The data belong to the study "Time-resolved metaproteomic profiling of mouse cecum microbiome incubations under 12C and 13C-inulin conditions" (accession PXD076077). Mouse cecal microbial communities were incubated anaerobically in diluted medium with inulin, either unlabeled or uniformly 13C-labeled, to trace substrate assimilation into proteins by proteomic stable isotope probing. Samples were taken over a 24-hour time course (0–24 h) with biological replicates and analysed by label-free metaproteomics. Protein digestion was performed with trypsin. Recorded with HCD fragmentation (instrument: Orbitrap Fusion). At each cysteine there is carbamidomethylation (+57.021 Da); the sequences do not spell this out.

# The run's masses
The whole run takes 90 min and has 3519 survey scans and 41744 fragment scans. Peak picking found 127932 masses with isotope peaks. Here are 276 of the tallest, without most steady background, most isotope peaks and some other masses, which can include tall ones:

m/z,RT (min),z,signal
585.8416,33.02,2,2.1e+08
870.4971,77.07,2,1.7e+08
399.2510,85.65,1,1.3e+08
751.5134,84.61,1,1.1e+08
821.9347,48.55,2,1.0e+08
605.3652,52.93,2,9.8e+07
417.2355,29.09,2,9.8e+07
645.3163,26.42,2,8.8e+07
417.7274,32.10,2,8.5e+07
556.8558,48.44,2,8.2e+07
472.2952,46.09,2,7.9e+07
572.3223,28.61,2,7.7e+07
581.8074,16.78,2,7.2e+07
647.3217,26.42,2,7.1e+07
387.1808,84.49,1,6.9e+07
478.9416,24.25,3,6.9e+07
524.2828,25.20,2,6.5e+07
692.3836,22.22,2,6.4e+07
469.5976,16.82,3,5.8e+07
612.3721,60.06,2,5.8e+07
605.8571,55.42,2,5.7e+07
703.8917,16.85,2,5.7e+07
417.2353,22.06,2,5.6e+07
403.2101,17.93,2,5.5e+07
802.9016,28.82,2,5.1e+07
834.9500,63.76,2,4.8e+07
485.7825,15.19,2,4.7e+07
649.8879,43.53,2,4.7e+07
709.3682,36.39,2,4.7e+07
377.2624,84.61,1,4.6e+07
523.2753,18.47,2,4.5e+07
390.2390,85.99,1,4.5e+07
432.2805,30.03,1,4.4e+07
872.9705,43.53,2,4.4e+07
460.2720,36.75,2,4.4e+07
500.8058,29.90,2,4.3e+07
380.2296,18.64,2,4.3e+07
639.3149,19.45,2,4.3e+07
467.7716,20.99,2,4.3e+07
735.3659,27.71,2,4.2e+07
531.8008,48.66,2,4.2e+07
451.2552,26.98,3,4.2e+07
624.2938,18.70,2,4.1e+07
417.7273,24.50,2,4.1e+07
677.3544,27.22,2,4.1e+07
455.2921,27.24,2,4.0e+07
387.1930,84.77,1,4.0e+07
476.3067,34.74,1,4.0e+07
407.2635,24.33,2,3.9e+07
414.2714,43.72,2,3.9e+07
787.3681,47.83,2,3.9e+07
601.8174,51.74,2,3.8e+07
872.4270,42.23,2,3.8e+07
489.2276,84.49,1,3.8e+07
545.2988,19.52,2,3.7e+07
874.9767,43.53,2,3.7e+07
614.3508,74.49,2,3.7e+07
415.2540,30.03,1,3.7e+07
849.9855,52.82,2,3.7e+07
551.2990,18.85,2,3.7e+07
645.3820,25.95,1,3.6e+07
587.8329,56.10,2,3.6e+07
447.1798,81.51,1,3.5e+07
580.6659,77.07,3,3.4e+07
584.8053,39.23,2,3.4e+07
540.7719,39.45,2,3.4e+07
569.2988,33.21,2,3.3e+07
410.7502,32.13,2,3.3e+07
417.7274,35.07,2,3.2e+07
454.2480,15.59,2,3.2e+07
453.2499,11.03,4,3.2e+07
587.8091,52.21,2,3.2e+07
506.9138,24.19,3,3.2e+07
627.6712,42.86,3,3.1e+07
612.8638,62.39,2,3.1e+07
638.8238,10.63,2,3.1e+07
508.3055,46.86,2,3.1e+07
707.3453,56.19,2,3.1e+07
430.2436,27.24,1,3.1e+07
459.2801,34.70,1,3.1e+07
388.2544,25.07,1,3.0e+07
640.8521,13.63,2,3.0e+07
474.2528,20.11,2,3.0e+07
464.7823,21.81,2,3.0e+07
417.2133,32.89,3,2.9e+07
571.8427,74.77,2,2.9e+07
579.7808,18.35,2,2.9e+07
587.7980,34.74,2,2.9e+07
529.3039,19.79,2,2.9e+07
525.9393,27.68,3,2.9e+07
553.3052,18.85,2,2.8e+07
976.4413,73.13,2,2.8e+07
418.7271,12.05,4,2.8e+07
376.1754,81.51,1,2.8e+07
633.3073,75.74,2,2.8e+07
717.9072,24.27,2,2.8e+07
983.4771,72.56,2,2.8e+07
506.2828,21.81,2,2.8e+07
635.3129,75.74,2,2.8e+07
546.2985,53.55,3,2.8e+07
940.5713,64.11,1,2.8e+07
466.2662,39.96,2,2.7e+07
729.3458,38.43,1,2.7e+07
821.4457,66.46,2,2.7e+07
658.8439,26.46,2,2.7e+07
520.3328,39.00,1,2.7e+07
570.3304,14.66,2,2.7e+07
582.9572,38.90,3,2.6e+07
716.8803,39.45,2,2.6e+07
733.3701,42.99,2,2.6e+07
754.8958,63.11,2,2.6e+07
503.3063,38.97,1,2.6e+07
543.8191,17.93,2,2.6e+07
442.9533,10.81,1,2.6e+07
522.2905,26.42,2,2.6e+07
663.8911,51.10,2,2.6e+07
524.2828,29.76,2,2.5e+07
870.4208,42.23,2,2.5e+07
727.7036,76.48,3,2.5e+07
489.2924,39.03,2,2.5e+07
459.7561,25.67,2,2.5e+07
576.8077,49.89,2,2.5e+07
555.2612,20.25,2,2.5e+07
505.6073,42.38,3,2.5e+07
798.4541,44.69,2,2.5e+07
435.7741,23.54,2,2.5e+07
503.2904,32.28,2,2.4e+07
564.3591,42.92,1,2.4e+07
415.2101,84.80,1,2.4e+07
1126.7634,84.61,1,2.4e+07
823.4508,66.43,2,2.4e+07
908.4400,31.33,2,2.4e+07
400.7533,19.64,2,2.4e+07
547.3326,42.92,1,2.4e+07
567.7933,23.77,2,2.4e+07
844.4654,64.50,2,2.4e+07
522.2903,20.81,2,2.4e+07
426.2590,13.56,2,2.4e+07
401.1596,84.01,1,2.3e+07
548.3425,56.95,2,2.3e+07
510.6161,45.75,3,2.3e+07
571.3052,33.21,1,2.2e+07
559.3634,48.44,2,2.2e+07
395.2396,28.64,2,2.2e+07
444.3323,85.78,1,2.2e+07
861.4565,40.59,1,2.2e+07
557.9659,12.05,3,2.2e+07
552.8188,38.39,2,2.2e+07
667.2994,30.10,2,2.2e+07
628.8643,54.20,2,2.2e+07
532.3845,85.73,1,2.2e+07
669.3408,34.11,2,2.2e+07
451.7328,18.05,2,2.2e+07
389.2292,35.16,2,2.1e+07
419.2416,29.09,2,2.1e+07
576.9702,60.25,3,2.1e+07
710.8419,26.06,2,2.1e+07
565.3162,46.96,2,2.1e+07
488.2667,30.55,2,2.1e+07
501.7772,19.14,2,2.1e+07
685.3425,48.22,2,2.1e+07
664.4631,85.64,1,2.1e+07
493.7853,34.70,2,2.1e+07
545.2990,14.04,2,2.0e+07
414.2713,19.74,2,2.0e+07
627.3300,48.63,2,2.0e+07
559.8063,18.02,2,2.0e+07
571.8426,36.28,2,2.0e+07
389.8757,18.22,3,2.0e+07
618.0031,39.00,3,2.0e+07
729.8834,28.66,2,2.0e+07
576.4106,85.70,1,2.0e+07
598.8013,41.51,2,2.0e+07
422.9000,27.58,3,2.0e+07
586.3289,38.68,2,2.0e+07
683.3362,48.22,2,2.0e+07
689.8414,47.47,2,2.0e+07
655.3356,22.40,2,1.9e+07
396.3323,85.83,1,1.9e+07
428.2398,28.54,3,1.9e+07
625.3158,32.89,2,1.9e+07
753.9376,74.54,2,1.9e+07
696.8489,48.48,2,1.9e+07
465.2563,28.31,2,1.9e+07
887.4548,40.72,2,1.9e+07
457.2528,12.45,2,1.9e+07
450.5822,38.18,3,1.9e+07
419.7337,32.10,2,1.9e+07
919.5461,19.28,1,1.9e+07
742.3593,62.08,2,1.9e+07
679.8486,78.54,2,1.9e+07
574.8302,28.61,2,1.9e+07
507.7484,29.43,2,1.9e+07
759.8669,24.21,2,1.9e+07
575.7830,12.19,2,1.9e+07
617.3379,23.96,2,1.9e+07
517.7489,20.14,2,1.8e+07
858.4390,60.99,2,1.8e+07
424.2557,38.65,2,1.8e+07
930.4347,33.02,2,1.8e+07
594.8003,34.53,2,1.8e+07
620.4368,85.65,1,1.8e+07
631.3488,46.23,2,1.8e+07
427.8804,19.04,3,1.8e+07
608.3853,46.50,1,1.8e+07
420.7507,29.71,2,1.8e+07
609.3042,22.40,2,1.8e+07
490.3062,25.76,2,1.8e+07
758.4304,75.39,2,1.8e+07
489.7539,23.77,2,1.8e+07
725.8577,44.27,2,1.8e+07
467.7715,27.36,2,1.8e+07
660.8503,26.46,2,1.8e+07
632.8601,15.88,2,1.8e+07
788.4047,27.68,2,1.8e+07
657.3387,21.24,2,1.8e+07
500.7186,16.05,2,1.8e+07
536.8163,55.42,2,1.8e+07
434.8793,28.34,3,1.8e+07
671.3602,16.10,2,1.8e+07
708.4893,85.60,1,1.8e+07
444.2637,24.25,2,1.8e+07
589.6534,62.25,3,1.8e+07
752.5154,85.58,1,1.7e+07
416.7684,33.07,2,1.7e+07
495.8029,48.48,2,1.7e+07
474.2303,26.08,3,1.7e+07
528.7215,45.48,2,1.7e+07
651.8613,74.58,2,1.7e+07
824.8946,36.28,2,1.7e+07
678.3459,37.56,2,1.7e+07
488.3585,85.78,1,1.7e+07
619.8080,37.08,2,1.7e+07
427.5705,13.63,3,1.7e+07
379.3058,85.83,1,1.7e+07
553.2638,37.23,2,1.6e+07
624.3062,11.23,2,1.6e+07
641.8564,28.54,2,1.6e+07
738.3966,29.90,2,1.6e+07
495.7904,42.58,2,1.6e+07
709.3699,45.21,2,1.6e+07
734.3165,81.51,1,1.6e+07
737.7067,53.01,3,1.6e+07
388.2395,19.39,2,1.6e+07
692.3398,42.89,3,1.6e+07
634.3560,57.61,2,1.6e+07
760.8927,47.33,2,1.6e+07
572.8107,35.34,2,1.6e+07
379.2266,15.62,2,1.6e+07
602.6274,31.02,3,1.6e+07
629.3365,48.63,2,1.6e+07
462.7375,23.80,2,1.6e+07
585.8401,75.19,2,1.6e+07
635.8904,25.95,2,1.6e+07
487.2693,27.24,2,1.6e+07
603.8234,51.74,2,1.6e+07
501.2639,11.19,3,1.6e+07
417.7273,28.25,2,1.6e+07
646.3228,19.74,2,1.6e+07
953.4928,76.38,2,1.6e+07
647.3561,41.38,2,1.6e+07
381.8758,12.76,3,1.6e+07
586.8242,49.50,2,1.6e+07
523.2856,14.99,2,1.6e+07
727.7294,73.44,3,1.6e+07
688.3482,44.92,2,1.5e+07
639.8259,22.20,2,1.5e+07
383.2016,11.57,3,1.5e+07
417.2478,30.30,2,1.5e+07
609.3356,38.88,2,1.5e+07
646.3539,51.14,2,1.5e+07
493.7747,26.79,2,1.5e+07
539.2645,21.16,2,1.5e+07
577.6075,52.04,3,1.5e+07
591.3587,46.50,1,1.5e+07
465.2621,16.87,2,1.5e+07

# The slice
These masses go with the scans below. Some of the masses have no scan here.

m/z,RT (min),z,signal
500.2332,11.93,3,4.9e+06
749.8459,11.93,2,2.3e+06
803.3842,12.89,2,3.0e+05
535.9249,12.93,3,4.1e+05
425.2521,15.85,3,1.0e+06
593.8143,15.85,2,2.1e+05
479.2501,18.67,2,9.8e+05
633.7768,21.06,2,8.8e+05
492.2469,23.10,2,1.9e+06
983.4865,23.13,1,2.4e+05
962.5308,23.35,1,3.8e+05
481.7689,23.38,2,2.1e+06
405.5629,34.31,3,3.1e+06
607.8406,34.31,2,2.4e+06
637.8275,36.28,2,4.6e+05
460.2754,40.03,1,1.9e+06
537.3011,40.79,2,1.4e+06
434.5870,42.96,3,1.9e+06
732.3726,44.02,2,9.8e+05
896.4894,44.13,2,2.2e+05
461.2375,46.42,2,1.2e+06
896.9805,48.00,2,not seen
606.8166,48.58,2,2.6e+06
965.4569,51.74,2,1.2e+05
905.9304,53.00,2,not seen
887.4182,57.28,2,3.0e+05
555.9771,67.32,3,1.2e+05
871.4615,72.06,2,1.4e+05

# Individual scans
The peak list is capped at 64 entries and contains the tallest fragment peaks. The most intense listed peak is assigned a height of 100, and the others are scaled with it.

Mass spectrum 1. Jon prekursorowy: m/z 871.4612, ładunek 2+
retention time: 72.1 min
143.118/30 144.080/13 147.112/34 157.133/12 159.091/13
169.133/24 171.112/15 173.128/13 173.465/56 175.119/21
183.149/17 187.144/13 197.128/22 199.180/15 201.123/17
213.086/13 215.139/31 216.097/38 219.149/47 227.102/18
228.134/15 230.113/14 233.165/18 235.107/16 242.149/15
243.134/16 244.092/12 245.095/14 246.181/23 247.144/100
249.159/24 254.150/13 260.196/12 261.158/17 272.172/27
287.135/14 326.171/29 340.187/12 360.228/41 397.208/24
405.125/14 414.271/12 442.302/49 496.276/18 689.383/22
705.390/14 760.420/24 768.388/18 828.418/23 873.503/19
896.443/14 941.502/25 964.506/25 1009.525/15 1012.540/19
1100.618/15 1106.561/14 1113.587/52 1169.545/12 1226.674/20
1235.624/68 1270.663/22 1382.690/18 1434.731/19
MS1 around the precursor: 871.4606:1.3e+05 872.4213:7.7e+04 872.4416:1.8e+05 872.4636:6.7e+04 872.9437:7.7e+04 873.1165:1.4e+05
Ranked matches:
1. VFIFPELQSGNISYK (secure)
Interpreted peaks:
147.112	y1
397.208	y3
768.388	y7
896.443	y8
1009.525	y9
1235.624	y11
1382.690	y12
247.144	b2
360.228	b3
219.149	a2
340.187	internal PEL

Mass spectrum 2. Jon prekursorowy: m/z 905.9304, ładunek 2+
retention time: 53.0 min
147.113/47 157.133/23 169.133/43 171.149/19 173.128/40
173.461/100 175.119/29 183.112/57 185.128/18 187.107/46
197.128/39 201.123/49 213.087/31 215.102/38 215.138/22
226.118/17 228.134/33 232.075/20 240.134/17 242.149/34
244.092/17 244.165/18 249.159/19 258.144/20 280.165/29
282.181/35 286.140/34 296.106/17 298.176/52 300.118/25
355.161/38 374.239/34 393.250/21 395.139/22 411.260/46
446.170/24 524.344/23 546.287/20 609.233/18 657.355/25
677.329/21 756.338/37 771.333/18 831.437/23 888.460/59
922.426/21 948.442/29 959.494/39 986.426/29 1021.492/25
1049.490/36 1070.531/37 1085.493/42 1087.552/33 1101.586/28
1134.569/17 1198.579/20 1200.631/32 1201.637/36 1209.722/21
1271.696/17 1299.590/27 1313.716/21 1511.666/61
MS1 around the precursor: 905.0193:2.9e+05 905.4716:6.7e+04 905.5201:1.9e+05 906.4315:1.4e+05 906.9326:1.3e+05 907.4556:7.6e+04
Ranked matches:
1. VTVP[Oxidation]DAYTGDVMGDLNK (favoured)
2. VTVPDAYTGDVM[Oxidation]GDLNK (outside chance)
Interpreted peaks (first sequence):
147.113	y1
374.239	y3
546.287	y5
677.329	y6
948.442	y9
1049.490	y10
1511.666	y14
756.338	y14 2+
201.123	b2
183.112	b2-H2O
282.181	b3-H2O
173.128	a2
286.140	internal GDL
300.118	internal P[Oxidation]DA

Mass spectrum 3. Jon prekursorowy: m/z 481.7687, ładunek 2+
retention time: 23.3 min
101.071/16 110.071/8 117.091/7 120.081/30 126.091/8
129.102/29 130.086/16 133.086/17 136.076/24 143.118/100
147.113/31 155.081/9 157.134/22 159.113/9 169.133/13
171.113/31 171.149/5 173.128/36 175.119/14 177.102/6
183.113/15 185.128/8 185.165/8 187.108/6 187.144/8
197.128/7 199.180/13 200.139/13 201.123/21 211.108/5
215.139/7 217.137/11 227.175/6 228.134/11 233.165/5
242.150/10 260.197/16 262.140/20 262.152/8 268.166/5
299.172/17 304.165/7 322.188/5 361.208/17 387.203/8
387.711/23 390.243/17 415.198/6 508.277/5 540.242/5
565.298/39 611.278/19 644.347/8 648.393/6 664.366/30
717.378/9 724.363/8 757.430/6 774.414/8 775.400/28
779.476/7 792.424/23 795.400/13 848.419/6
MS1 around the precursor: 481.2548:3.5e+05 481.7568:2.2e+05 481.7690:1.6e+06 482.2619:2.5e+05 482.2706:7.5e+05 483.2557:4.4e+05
Ranked matches:
1. AVQVGFVDK (secure)
Interpreted peaks:
147.113	y1
262.140	y2
361.208	y3
508.277	y4
565.298	y5
664.366	y6
792.424	y7
171.113	b2
299.172	b3
129.102	y1-H2O
130.086	y1-NH3
774.414	y7-H2O
775.400	y7-NH3
387.711	y7-H2O 2+
143.118	a2
200.139	internal VQ-CO
228.134	internal VQ
304.165	internal VGF
101.071	immonium Q
120.081	immonium F

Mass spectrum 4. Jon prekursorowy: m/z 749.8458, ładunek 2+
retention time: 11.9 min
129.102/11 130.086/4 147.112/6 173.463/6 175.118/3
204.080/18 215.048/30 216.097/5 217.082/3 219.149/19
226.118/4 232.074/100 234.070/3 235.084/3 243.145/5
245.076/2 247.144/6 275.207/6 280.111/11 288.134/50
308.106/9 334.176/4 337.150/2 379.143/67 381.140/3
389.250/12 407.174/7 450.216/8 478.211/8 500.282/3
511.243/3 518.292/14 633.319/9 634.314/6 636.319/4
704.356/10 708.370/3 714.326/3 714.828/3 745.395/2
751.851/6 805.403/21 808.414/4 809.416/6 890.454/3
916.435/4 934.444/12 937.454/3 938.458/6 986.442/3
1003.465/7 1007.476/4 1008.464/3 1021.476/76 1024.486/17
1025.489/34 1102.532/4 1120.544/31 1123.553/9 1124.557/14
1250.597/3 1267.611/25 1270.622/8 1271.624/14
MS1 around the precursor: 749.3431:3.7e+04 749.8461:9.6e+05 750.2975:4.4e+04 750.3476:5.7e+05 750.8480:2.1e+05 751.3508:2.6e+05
Ranked matches:
1. ACFVSETADENKK (secure)
Interpreted peaks:
147.112	y1
275.207	y2
389.250	y3
518.292	y4
633.319	y5
704.356	y6
805.403	y7
934.444	y8
1021.476	y9
511.243	y9 2+
1120.544	y10
1267.611	y11
634.314	y11 2+
714.326	y12 2+
232.074	b2
379.143	b3
478.211	b4
129.102	y1-H2O
130.086	y1-NH3
500.282	y4-H2O
916.435	y8-H2O
1003.465	y9-H2O
1102.532	y10-H2O
1250.597	y11-NH3
204.080	a2
450.216	a4
217.082	internal SE
219.149	internal FV-CO
243.145	internal NK
245.076	internal DE
247.144	internal FV
280.111	internal CF-CO
308.106	internal CF
334.176	internal FVS
407.174	internal CFV
714.828	y12 2+ 13C

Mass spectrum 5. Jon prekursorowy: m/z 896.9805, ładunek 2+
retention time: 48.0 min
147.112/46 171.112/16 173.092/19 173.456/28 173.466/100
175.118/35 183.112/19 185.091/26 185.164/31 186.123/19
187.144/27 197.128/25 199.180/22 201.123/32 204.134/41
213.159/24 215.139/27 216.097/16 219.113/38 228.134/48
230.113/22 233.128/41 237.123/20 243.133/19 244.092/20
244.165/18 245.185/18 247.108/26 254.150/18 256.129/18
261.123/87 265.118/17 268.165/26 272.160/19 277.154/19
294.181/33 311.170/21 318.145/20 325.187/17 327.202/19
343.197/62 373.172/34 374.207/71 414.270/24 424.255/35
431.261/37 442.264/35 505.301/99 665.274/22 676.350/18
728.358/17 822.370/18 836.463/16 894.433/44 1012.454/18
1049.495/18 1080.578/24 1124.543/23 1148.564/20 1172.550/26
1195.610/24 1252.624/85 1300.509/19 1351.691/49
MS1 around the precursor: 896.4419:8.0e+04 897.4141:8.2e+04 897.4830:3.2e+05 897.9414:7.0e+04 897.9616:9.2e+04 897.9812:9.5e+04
Ranked matches:
1. ATIGVVGN[Deamidated]GDHNLINLGK (probable)
Interpreted peaks:
147.112	y1
204.134	y2
431.261	y4
1080.578	y10
1195.610	y11
1252.624	y12
1351.691	y13
676.350	y13 2+
173.092	b2
343.197	b4
442.264	b5
186.123	y2-H2O
268.165	b3-H2O
325.187	b4-H2O
424.255	b5-H2O
414.270	a5
254.150	internal TIG-H2O
272.160	internal TIG

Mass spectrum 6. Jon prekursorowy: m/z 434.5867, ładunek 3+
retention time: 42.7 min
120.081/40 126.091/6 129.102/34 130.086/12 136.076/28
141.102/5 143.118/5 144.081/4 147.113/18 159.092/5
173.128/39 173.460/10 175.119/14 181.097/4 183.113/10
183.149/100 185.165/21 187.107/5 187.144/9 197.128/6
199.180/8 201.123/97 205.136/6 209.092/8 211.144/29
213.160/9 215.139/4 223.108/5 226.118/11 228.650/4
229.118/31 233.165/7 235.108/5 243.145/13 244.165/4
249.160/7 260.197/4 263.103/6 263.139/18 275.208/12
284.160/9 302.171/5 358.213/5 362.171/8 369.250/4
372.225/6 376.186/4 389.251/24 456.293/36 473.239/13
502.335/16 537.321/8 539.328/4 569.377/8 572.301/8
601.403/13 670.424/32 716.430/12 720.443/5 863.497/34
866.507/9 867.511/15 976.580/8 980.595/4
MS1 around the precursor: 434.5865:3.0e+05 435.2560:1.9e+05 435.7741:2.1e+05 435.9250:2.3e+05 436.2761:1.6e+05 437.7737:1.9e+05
Ranked matches:
1. VEPIFDVINKK (secure)
Interpreted peaks:
147.113	y1
275.208	y2
389.251	y3
502.335	y4
601.403	y5
716.430	y6
863.497	y7
976.580	y8
537.321	y9 2+
229.118	b2
129.102	y1-H2O
130.086	y1-NH3
372.225	y3-NH3
201.123	a2
358.213	internal PIF
362.171	internal FDV
376.186	internal IFD
473.239	internal PIFD
120.081	immonium F

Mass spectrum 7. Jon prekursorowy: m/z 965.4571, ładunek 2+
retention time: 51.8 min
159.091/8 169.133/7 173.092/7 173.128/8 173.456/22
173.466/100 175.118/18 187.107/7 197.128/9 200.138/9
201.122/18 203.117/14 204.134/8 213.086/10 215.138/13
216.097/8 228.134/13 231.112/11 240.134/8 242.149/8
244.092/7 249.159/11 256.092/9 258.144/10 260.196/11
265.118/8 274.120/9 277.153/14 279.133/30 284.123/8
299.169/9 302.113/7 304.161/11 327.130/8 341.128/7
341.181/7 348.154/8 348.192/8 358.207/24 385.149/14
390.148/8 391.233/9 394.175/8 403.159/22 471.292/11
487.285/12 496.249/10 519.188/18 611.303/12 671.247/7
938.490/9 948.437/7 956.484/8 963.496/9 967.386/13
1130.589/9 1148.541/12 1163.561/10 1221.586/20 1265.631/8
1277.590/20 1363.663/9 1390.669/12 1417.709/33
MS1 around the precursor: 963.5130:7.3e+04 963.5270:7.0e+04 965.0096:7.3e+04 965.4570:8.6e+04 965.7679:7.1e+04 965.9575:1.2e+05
Ranked matches: no peptide assigned

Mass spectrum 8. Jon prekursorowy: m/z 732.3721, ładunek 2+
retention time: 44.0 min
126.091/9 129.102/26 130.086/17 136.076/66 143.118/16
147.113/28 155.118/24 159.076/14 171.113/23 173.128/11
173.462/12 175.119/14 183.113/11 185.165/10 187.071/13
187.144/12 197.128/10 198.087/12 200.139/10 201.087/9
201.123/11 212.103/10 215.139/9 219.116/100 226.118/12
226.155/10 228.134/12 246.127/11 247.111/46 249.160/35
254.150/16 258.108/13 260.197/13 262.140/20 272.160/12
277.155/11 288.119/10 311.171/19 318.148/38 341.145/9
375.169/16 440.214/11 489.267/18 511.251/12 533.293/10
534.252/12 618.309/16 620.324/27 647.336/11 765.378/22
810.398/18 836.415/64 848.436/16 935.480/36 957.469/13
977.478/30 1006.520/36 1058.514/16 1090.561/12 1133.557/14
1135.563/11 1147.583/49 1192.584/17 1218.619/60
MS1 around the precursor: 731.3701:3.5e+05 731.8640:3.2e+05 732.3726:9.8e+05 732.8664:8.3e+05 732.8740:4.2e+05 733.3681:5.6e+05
Ranked matches:
1. LGTGEAVAFENIDK (secure)
Interpreted peaks:
147.113	y1
262.140	y2
489.267	y4
618.309	y5
765.378	y6
836.415	y7
935.480	y8
1006.520	y9
1135.563	y10
1192.584	y11
171.113	b2
272.160	b3
129.102	y1-H2O
130.086	y1-NH3
254.150	b3-H2O
311.171	b4-H2O
440.214	b5-H2O
511.251	b6-H2O
957.469	b10-H2O
143.118	a2
258.108	internal GEA
288.119	internal TGE

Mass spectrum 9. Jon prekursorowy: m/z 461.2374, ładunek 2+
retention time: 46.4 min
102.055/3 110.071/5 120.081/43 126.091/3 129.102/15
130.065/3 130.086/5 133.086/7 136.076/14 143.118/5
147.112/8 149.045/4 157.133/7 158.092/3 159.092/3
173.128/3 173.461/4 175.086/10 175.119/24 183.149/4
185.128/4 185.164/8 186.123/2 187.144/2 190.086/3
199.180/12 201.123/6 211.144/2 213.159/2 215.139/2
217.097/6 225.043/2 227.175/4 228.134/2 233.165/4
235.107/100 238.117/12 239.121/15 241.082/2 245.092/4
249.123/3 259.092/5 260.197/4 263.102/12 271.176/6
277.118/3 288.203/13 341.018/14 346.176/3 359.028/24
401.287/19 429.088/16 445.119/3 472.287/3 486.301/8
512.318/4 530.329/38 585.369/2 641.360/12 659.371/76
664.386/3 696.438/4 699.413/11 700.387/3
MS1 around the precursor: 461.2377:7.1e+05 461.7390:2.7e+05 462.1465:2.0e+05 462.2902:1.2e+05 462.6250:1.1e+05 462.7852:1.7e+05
Ranked matches:
1. DFEEILR (probable)
Interpreted peaks:
175.119	y1
288.203	y2
401.287	y3
530.329	y4
659.371	y5
263.102	b2
158.092	y1-NH3
271.176	y2-NH3
512.318	y4-H2O
641.360	y5-H2O
245.092	b2-H2O
235.107	a2
199.180	internal IL-CO
227.175	internal IL
241.082	internal EE-H2O
249.123	internal FE-CO
259.092	internal EE
277.118	internal FE
102.055	immonium E
120.081	immonium F

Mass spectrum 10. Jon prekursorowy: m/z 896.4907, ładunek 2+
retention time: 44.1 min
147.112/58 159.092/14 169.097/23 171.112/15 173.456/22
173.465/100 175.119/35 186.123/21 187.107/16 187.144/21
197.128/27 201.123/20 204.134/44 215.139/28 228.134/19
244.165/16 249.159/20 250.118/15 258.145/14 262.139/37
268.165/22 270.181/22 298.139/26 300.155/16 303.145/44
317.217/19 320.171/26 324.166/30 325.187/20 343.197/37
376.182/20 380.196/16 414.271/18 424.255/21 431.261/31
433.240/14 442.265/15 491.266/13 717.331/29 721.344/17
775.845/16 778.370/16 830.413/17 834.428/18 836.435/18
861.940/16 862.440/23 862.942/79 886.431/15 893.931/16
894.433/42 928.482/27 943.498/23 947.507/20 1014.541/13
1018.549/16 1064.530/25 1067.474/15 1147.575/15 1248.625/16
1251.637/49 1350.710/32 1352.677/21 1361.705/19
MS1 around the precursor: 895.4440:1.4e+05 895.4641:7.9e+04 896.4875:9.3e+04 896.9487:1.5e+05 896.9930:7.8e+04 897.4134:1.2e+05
Against scan 5, the neutral mass is about 0.98 Da lighter. Shared peaks include scan 5's b4, b5, y1, y2 and y4. Moved by the same mass: that scan's y12 to 1251.637, y13 to 1350.710.
Ranked matches:
1. ATIGVVGNGDHNLINLGK (probable)
Interpreted peaks:
147.112	y1
204.134	y2
317.217	y3
431.261	y4
1251.637	y12
1350.710	y13
343.197	b4
442.265	b5
1248.625	b13
1361.705	b14
186.123	y2-H2O
187.107	y2-NH3
268.165	b3-H2O
325.187	b4-H2O
424.255	b5-H2O
414.271	a5
270.181	internal IGV

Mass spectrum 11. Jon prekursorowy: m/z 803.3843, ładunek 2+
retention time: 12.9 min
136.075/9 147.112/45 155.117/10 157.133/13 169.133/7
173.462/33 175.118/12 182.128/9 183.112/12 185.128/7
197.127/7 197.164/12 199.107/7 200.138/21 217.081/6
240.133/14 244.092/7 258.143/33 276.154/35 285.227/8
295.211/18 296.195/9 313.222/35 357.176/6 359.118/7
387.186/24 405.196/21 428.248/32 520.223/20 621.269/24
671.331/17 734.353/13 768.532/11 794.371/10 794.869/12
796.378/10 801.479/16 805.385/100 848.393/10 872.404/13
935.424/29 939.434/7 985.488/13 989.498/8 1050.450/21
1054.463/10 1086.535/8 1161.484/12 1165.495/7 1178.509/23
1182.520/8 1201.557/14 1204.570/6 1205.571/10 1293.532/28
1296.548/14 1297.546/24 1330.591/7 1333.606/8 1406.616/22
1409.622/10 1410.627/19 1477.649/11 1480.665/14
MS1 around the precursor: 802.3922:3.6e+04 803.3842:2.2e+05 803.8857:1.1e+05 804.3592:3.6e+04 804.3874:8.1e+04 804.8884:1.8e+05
Ranked matches:
1. KAIDQDSNLTDEEK (secure)
Interpreted peaks:
147.112	y1
276.154	y2
405.196	y3
520.223	y4
621.269	y5
734.353	y6
848.393	y7
935.424	y8
1050.450	y9
1178.509	y10
1293.532	y11
1406.616	y12
1477.649	y13
200.138	b2
313.222	b3
428.248	b4
671.331	b6
872.404	b8
985.488	b9
1086.535	b10
1201.557	b11
258.143	y2-H2O
387.186	y3-H2O
1161.484	y10-NH3
182.128	b2-H2O
183.112	b2-NH3
295.211	b3-H2O
296.195	b3-NH3
285.227	a3
794.371	parent-H2O 2+
794.869	parent-NH3 2+
157.133	internal AI-CO
185.128	internal AI
217.081	internal TD
244.092	internal DQ
357.176	internal IDQ
359.118	internal DQD

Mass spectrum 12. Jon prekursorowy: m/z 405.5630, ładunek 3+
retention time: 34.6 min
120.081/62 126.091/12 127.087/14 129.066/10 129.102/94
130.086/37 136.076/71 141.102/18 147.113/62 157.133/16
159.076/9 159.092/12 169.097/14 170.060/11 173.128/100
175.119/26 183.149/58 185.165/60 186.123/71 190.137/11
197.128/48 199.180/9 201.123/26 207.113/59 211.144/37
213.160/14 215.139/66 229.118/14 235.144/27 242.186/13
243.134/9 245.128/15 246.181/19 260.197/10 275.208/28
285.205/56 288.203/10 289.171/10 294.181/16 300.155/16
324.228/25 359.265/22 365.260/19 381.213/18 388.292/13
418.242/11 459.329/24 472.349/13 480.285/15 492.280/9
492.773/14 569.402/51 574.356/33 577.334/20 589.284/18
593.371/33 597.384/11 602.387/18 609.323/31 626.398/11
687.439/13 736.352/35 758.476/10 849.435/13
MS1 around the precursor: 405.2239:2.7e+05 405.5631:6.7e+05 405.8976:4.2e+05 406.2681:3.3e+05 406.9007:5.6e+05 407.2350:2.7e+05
Ranked matches:
1. NVQDALDALKK (secure)
Interpreted peaks:
147.113	y1
275.208	y2
388.292	y3
459.329	y4
574.356	y5
687.439	y6
758.476	y7
129.102	y1-H2O
130.086	y1-NH3
492.280	y9-H2O 2+
492.773	y9-NH3 2+
186.123	a2

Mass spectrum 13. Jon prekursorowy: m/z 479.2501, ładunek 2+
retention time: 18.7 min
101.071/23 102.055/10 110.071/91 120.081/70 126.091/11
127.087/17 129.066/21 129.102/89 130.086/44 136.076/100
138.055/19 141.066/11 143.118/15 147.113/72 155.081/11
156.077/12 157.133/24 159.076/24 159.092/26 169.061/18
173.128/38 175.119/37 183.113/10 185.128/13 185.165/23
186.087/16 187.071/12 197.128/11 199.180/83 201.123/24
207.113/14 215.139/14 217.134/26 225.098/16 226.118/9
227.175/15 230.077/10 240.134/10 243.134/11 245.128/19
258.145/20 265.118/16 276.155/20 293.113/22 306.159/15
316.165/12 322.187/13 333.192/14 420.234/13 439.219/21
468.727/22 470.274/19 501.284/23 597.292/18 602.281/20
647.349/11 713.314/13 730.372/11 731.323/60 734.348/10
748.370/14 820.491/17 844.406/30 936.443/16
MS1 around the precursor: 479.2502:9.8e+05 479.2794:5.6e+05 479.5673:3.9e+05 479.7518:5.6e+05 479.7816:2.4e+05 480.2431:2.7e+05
Ranked matches:
1. LLEYYEK (outside chance)
2. LIEYYEK (outside chance)
3. ILEYYEK (outside chance)
4. IIEYYEK (outside chance)
Interpreted peaks (first sequence):
147.113	y1
276.155	y2
439.219	y3
602.281	y4
731.323	y5
844.406	y6
227.175	b2
129.102	y1-H2O
130.086	y1-NH3
258.145	y2-H2O
713.314	y5-H2O
199.180	a2
102.055	immonium E
136.076	immonium Y

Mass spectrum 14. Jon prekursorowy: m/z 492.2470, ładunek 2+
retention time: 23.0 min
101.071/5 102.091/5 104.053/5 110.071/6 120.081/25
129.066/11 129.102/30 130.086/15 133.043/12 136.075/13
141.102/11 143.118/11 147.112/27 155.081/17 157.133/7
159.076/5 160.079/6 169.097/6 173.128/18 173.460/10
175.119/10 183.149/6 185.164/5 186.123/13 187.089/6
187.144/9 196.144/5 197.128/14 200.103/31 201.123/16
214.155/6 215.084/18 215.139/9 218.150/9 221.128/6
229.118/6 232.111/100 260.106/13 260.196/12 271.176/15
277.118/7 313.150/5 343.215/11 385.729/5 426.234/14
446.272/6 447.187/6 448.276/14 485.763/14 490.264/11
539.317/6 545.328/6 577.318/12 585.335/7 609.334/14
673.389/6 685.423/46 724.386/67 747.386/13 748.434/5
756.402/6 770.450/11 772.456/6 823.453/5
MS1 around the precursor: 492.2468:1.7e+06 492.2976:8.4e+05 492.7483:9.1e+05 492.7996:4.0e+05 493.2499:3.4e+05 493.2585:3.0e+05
Ranked matches:
1. CVFESTIK (secure)
Interpreted peaks:
147.112	y1
260.196	y2
448.276	y4
577.318	y5
724.386	y6
823.453	y7
260.106	b2
129.102	y1-H2O
130.086	y1-NH3
133.043	a1
232.111	a2
120.081	immonium F

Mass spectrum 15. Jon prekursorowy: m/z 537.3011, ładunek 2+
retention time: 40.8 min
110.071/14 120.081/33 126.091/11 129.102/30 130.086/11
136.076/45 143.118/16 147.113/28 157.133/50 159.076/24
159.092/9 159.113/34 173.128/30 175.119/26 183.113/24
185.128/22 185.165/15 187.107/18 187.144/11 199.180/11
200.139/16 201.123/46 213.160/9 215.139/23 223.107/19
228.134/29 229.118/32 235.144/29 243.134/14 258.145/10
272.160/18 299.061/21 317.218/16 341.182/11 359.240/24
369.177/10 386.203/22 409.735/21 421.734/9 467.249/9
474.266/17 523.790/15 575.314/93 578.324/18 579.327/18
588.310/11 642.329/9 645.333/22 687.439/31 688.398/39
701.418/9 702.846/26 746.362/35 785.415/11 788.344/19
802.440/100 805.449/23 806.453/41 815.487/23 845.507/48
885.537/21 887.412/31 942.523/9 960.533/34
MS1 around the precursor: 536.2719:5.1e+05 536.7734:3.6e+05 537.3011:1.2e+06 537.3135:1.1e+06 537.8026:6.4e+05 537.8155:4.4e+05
Ranked matches:
1. TGINITDIAR (secure)
Interpreted peaks:
175.119	y1
359.240	y3
474.266	y4
575.314	y5
688.398	y6
802.440	y7
159.076	b2
272.160	b3
386.203	b4
785.415	y7-NH3
369.177	b4-NH3

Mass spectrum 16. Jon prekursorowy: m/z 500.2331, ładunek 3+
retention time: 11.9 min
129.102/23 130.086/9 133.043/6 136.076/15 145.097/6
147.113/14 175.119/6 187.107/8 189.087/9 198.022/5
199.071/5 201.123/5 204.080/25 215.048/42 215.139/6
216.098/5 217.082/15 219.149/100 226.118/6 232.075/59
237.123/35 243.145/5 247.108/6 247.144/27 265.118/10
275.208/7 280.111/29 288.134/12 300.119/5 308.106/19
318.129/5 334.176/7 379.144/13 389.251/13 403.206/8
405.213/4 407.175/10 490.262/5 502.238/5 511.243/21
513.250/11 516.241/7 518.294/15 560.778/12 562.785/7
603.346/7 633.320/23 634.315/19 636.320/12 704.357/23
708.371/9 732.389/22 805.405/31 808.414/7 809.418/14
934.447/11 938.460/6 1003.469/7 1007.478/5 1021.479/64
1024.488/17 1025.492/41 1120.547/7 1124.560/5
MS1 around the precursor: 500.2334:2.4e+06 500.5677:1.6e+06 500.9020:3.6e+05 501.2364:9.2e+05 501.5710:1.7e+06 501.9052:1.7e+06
The same neutral mass as scan 4, at another charge and at about the same time. The peaks in common include scan 4's y5, y6, y7, y8, y9, y9 2+, y10 and y11 2+.
Ranked matches:
1. ACFVSETADENKK (secure)
Interpreted peaks:
147.113	y1
275.208	y2
389.251	y3
518.294	y4
633.320	y5
704.357	y6
805.405	y7
403.206	y7 2+
934.447	y8
1021.479	y9
511.243	y9 2+
1120.547	y10
560.778	y10 2+
634.315	y11 2+
232.075	b2
379.144	b3
129.102	y1-H2O
130.086	y1-NH3
1003.469	y9-H2O
502.238	y9-H2O 2+
204.080	a2
300.119	internal SET-H2O
318.129	internal SET
334.176	internal FVS
407.175	internal CFV
133.043	immonium C(cam)

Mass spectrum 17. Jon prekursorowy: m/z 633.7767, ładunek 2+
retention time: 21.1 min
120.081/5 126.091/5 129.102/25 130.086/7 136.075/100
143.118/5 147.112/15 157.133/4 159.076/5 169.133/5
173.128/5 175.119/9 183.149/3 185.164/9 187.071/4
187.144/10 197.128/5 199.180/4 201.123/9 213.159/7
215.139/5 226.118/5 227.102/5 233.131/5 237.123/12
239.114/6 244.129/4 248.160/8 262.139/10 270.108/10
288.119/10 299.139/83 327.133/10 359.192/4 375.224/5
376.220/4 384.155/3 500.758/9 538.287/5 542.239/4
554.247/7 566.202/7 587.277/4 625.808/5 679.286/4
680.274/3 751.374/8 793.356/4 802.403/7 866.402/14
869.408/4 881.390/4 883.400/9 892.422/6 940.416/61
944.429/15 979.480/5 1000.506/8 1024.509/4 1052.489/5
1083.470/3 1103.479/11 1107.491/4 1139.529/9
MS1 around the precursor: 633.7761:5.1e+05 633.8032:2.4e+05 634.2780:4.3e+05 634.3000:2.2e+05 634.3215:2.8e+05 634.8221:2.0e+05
Ranked matches:
1. YYGGCQYIDK (secure)
Interpreted peaks:
147.112	y1
262.139	y2
375.224	y3
538.287	y4
883.400	y7
940.416	y8
1103.479	y9
327.133	b2
384.155	b3
129.102	y1-H2O
130.086	y1-NH3
244.129	y2-H2O
299.139	a2
136.075	immonium Y

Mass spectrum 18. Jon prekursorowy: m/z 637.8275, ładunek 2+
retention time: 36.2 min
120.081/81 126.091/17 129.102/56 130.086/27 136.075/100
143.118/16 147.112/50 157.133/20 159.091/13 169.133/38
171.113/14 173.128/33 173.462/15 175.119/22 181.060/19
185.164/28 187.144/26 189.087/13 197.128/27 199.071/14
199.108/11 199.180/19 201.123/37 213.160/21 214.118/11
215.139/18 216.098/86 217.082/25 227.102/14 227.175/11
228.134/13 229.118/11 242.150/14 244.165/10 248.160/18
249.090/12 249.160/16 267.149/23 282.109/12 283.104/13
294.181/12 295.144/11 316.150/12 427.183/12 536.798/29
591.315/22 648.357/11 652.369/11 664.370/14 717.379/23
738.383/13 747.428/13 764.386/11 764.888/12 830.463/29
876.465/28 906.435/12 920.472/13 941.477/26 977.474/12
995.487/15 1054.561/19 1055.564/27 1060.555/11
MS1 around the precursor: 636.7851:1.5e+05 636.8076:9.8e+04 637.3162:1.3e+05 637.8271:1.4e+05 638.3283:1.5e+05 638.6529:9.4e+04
Ranked matches:
1. DSPVEVTLADTK (secure)
Interpreted peaks:
147.112	y1
248.160	y2
648.357	y6
747.428	y7
876.465	y8
536.798	y10 2+
129.102	y1-H2O
130.086	y1-NH3
1055.564	y10-NH3
282.109	b3-H2O

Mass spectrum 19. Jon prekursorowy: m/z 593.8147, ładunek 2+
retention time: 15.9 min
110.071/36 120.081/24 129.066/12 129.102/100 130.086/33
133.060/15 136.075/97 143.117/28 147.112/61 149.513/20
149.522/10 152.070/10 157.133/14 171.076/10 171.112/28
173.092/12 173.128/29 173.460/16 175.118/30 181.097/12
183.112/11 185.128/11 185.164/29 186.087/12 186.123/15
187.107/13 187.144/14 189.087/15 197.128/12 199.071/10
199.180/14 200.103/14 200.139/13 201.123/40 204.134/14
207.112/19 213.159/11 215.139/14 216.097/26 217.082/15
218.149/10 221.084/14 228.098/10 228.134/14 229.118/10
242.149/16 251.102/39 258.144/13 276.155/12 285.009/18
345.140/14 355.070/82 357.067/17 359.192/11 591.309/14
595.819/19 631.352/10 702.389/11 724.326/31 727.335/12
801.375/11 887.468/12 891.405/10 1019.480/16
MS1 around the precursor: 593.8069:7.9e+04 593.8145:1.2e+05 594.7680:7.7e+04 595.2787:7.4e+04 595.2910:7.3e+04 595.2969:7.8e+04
Ranked matches: no reliable match

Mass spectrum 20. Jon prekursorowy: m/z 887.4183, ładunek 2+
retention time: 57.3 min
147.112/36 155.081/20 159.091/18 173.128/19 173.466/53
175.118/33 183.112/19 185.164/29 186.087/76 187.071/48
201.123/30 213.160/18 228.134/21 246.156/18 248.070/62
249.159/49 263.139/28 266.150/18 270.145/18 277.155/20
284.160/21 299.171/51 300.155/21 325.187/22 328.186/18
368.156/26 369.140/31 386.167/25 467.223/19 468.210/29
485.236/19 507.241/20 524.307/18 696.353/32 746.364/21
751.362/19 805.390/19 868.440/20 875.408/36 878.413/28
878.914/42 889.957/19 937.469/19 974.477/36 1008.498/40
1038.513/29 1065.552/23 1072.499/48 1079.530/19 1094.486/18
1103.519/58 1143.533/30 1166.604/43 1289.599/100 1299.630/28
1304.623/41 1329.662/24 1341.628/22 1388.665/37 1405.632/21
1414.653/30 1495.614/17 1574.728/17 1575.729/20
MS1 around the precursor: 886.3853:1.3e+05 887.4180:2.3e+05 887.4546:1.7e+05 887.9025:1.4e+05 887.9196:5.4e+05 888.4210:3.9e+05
Ranked matches:
1. QAGEVWEVEEIEEAR (secure)
Interpreted peaks:
175.118	y1
246.156	y2
746.364	y6
875.408	y7
974.477	y8
1103.519	y9
1289.599	y10
1388.665	y11
1574.728	y13
386.167	b4
485.236	b5
368.156	b4-H2O
369.140	b4-NH3
467.223	b5-H2O
468.210	b5-NH3
878.413	parent-H2O 2+
159.091	immonium W
878.914	parent-H2O 2+ 13C
1575.729	y13 13C

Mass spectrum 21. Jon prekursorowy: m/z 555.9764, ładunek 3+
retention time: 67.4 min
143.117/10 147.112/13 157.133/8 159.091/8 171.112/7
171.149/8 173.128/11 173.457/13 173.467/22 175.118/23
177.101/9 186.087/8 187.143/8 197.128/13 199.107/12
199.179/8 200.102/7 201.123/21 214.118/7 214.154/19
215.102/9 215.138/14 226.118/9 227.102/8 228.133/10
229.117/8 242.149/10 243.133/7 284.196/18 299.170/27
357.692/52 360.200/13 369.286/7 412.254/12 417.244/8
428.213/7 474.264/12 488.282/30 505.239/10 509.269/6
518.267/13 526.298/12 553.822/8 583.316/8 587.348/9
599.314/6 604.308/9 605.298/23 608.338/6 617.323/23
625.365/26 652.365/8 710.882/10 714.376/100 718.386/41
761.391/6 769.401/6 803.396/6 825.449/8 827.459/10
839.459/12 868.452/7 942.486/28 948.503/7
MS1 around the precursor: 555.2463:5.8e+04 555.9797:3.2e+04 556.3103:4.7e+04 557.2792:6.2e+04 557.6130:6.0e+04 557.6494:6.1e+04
Ranked matches:
1. VAQINVVDLPEALER (secure)
Interpreted peaks:
175.118	y1
417.244	y3
488.282	y4
617.323	y5
714.376	y6
357.692	y6 2+
827.459	y7
942.486	y8
171.112	b2
299.170	b3
412.254	b4
526.298	b5
625.365	b6
839.459	b8
599.314	y5-H2O
509.269	b5-NH3
608.338	b6-NH3
143.117	a2
199.107	internal PE-CO
200.102	internal AQ
201.123	internal DL-CO
214.118	internal NV
214.154	internal QI-CO
215.102	internal VD
215.138	internal LE-CO
227.102	internal PE
228.133	internal IN
229.117	internal DL
242.149	internal QI
243.133	internal LE
428.213	internal NVVD

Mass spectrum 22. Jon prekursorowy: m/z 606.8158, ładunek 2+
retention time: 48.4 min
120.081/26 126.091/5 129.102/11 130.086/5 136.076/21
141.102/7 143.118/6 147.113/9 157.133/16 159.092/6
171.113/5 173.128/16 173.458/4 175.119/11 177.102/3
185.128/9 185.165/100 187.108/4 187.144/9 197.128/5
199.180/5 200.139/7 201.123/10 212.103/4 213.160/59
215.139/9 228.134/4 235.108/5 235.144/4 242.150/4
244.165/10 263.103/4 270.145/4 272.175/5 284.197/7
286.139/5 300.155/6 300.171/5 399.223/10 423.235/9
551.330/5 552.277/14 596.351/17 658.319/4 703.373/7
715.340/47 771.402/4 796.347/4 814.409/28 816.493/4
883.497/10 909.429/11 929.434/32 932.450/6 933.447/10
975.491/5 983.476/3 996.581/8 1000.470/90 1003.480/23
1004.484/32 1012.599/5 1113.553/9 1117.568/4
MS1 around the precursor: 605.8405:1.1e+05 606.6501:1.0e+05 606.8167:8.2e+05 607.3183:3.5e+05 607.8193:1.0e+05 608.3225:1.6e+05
Ranked matches:
1. VLADVYETFR (secure)
Interpreted peaks:
175.119	y1
423.235	y3
552.277	y4
715.340	y5
814.409	y6
929.434	y7
1000.470	y8
1113.553	y9
213.160	b2
284.197	b3
399.223	b4
185.165	a2
157.133	internal LA-CO
185.128	internal LA
286.139	internal ADV
300.155	internal LAD
120.081	immonium F
136.076	immonium Y

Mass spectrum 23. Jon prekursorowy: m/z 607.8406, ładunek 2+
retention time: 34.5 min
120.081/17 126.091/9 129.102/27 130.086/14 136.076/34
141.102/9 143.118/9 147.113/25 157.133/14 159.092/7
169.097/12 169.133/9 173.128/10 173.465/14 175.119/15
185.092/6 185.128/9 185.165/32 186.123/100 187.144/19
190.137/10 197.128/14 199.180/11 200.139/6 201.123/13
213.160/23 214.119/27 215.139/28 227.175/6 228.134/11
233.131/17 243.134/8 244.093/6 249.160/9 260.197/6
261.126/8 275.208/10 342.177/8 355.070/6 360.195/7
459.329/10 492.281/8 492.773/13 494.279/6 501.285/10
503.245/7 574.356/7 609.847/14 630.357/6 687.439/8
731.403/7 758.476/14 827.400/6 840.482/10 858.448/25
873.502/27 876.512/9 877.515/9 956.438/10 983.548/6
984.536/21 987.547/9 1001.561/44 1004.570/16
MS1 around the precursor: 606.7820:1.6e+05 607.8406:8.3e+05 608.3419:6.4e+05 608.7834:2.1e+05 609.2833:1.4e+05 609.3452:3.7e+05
The same neutral mass as scan 12, at another charge and at about the same time. Shared peaks include that scan's y1, y2, y4, y5, y6 and y7.
Ranked matches:
1. NVQDALDALKK (secure)
Interpreted peaks:
147.113	y1
275.208	y2
459.329	y4
574.356	y5
687.439	y6
758.476	y7
873.502	y8
1001.561	y9
501.285	y9 2+
214.119	b2
342.177	b3
129.102	y1-H2O
130.086	y1-NH3
983.548	y9-H2O
984.536	y9-NH3
492.281	y9-H2O 2+
492.773	y9-NH3 2+
186.123	a2

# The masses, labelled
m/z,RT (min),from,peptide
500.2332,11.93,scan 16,ACFVSETADENKK
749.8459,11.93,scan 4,ACFVSETADENKK
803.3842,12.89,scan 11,KAIDQDSNLTDEEK
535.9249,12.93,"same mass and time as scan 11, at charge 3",KAIDQDSNLTDEEK
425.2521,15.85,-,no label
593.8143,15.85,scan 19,no label
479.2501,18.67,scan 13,LLEYYEK (I or L uncertain)
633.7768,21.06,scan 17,YYGGCQYIDK
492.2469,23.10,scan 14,CVFESTIK
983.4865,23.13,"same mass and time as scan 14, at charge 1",CVFESTIK
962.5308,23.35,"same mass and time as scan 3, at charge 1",AVQVGFVDK
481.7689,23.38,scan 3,AVQVGFVDK
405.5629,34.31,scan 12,NVQDALDALKK
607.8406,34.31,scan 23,NVQDALDALKK
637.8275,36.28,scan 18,DSPVEVTLADTK
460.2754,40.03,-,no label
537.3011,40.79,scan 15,TGINITDIAR
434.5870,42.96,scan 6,VEPIFDVINKK
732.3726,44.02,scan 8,LGTGEAVAFENIDK
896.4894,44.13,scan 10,ATIGVVGNGDHNLINLGK
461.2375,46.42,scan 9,DFEEILR
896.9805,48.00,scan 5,ATIGVVGN[Deamidated]GDHNLINLGK
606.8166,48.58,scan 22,VLADVYETFR
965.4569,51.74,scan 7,no label
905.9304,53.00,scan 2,VTVP[Oxidation]DAYTGDVMGDLNK (uncertain)
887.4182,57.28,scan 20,QAGEVWEVEEIEEAR
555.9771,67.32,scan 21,VAQINVVDLPEALER
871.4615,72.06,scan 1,VFIFPELQSGNISYK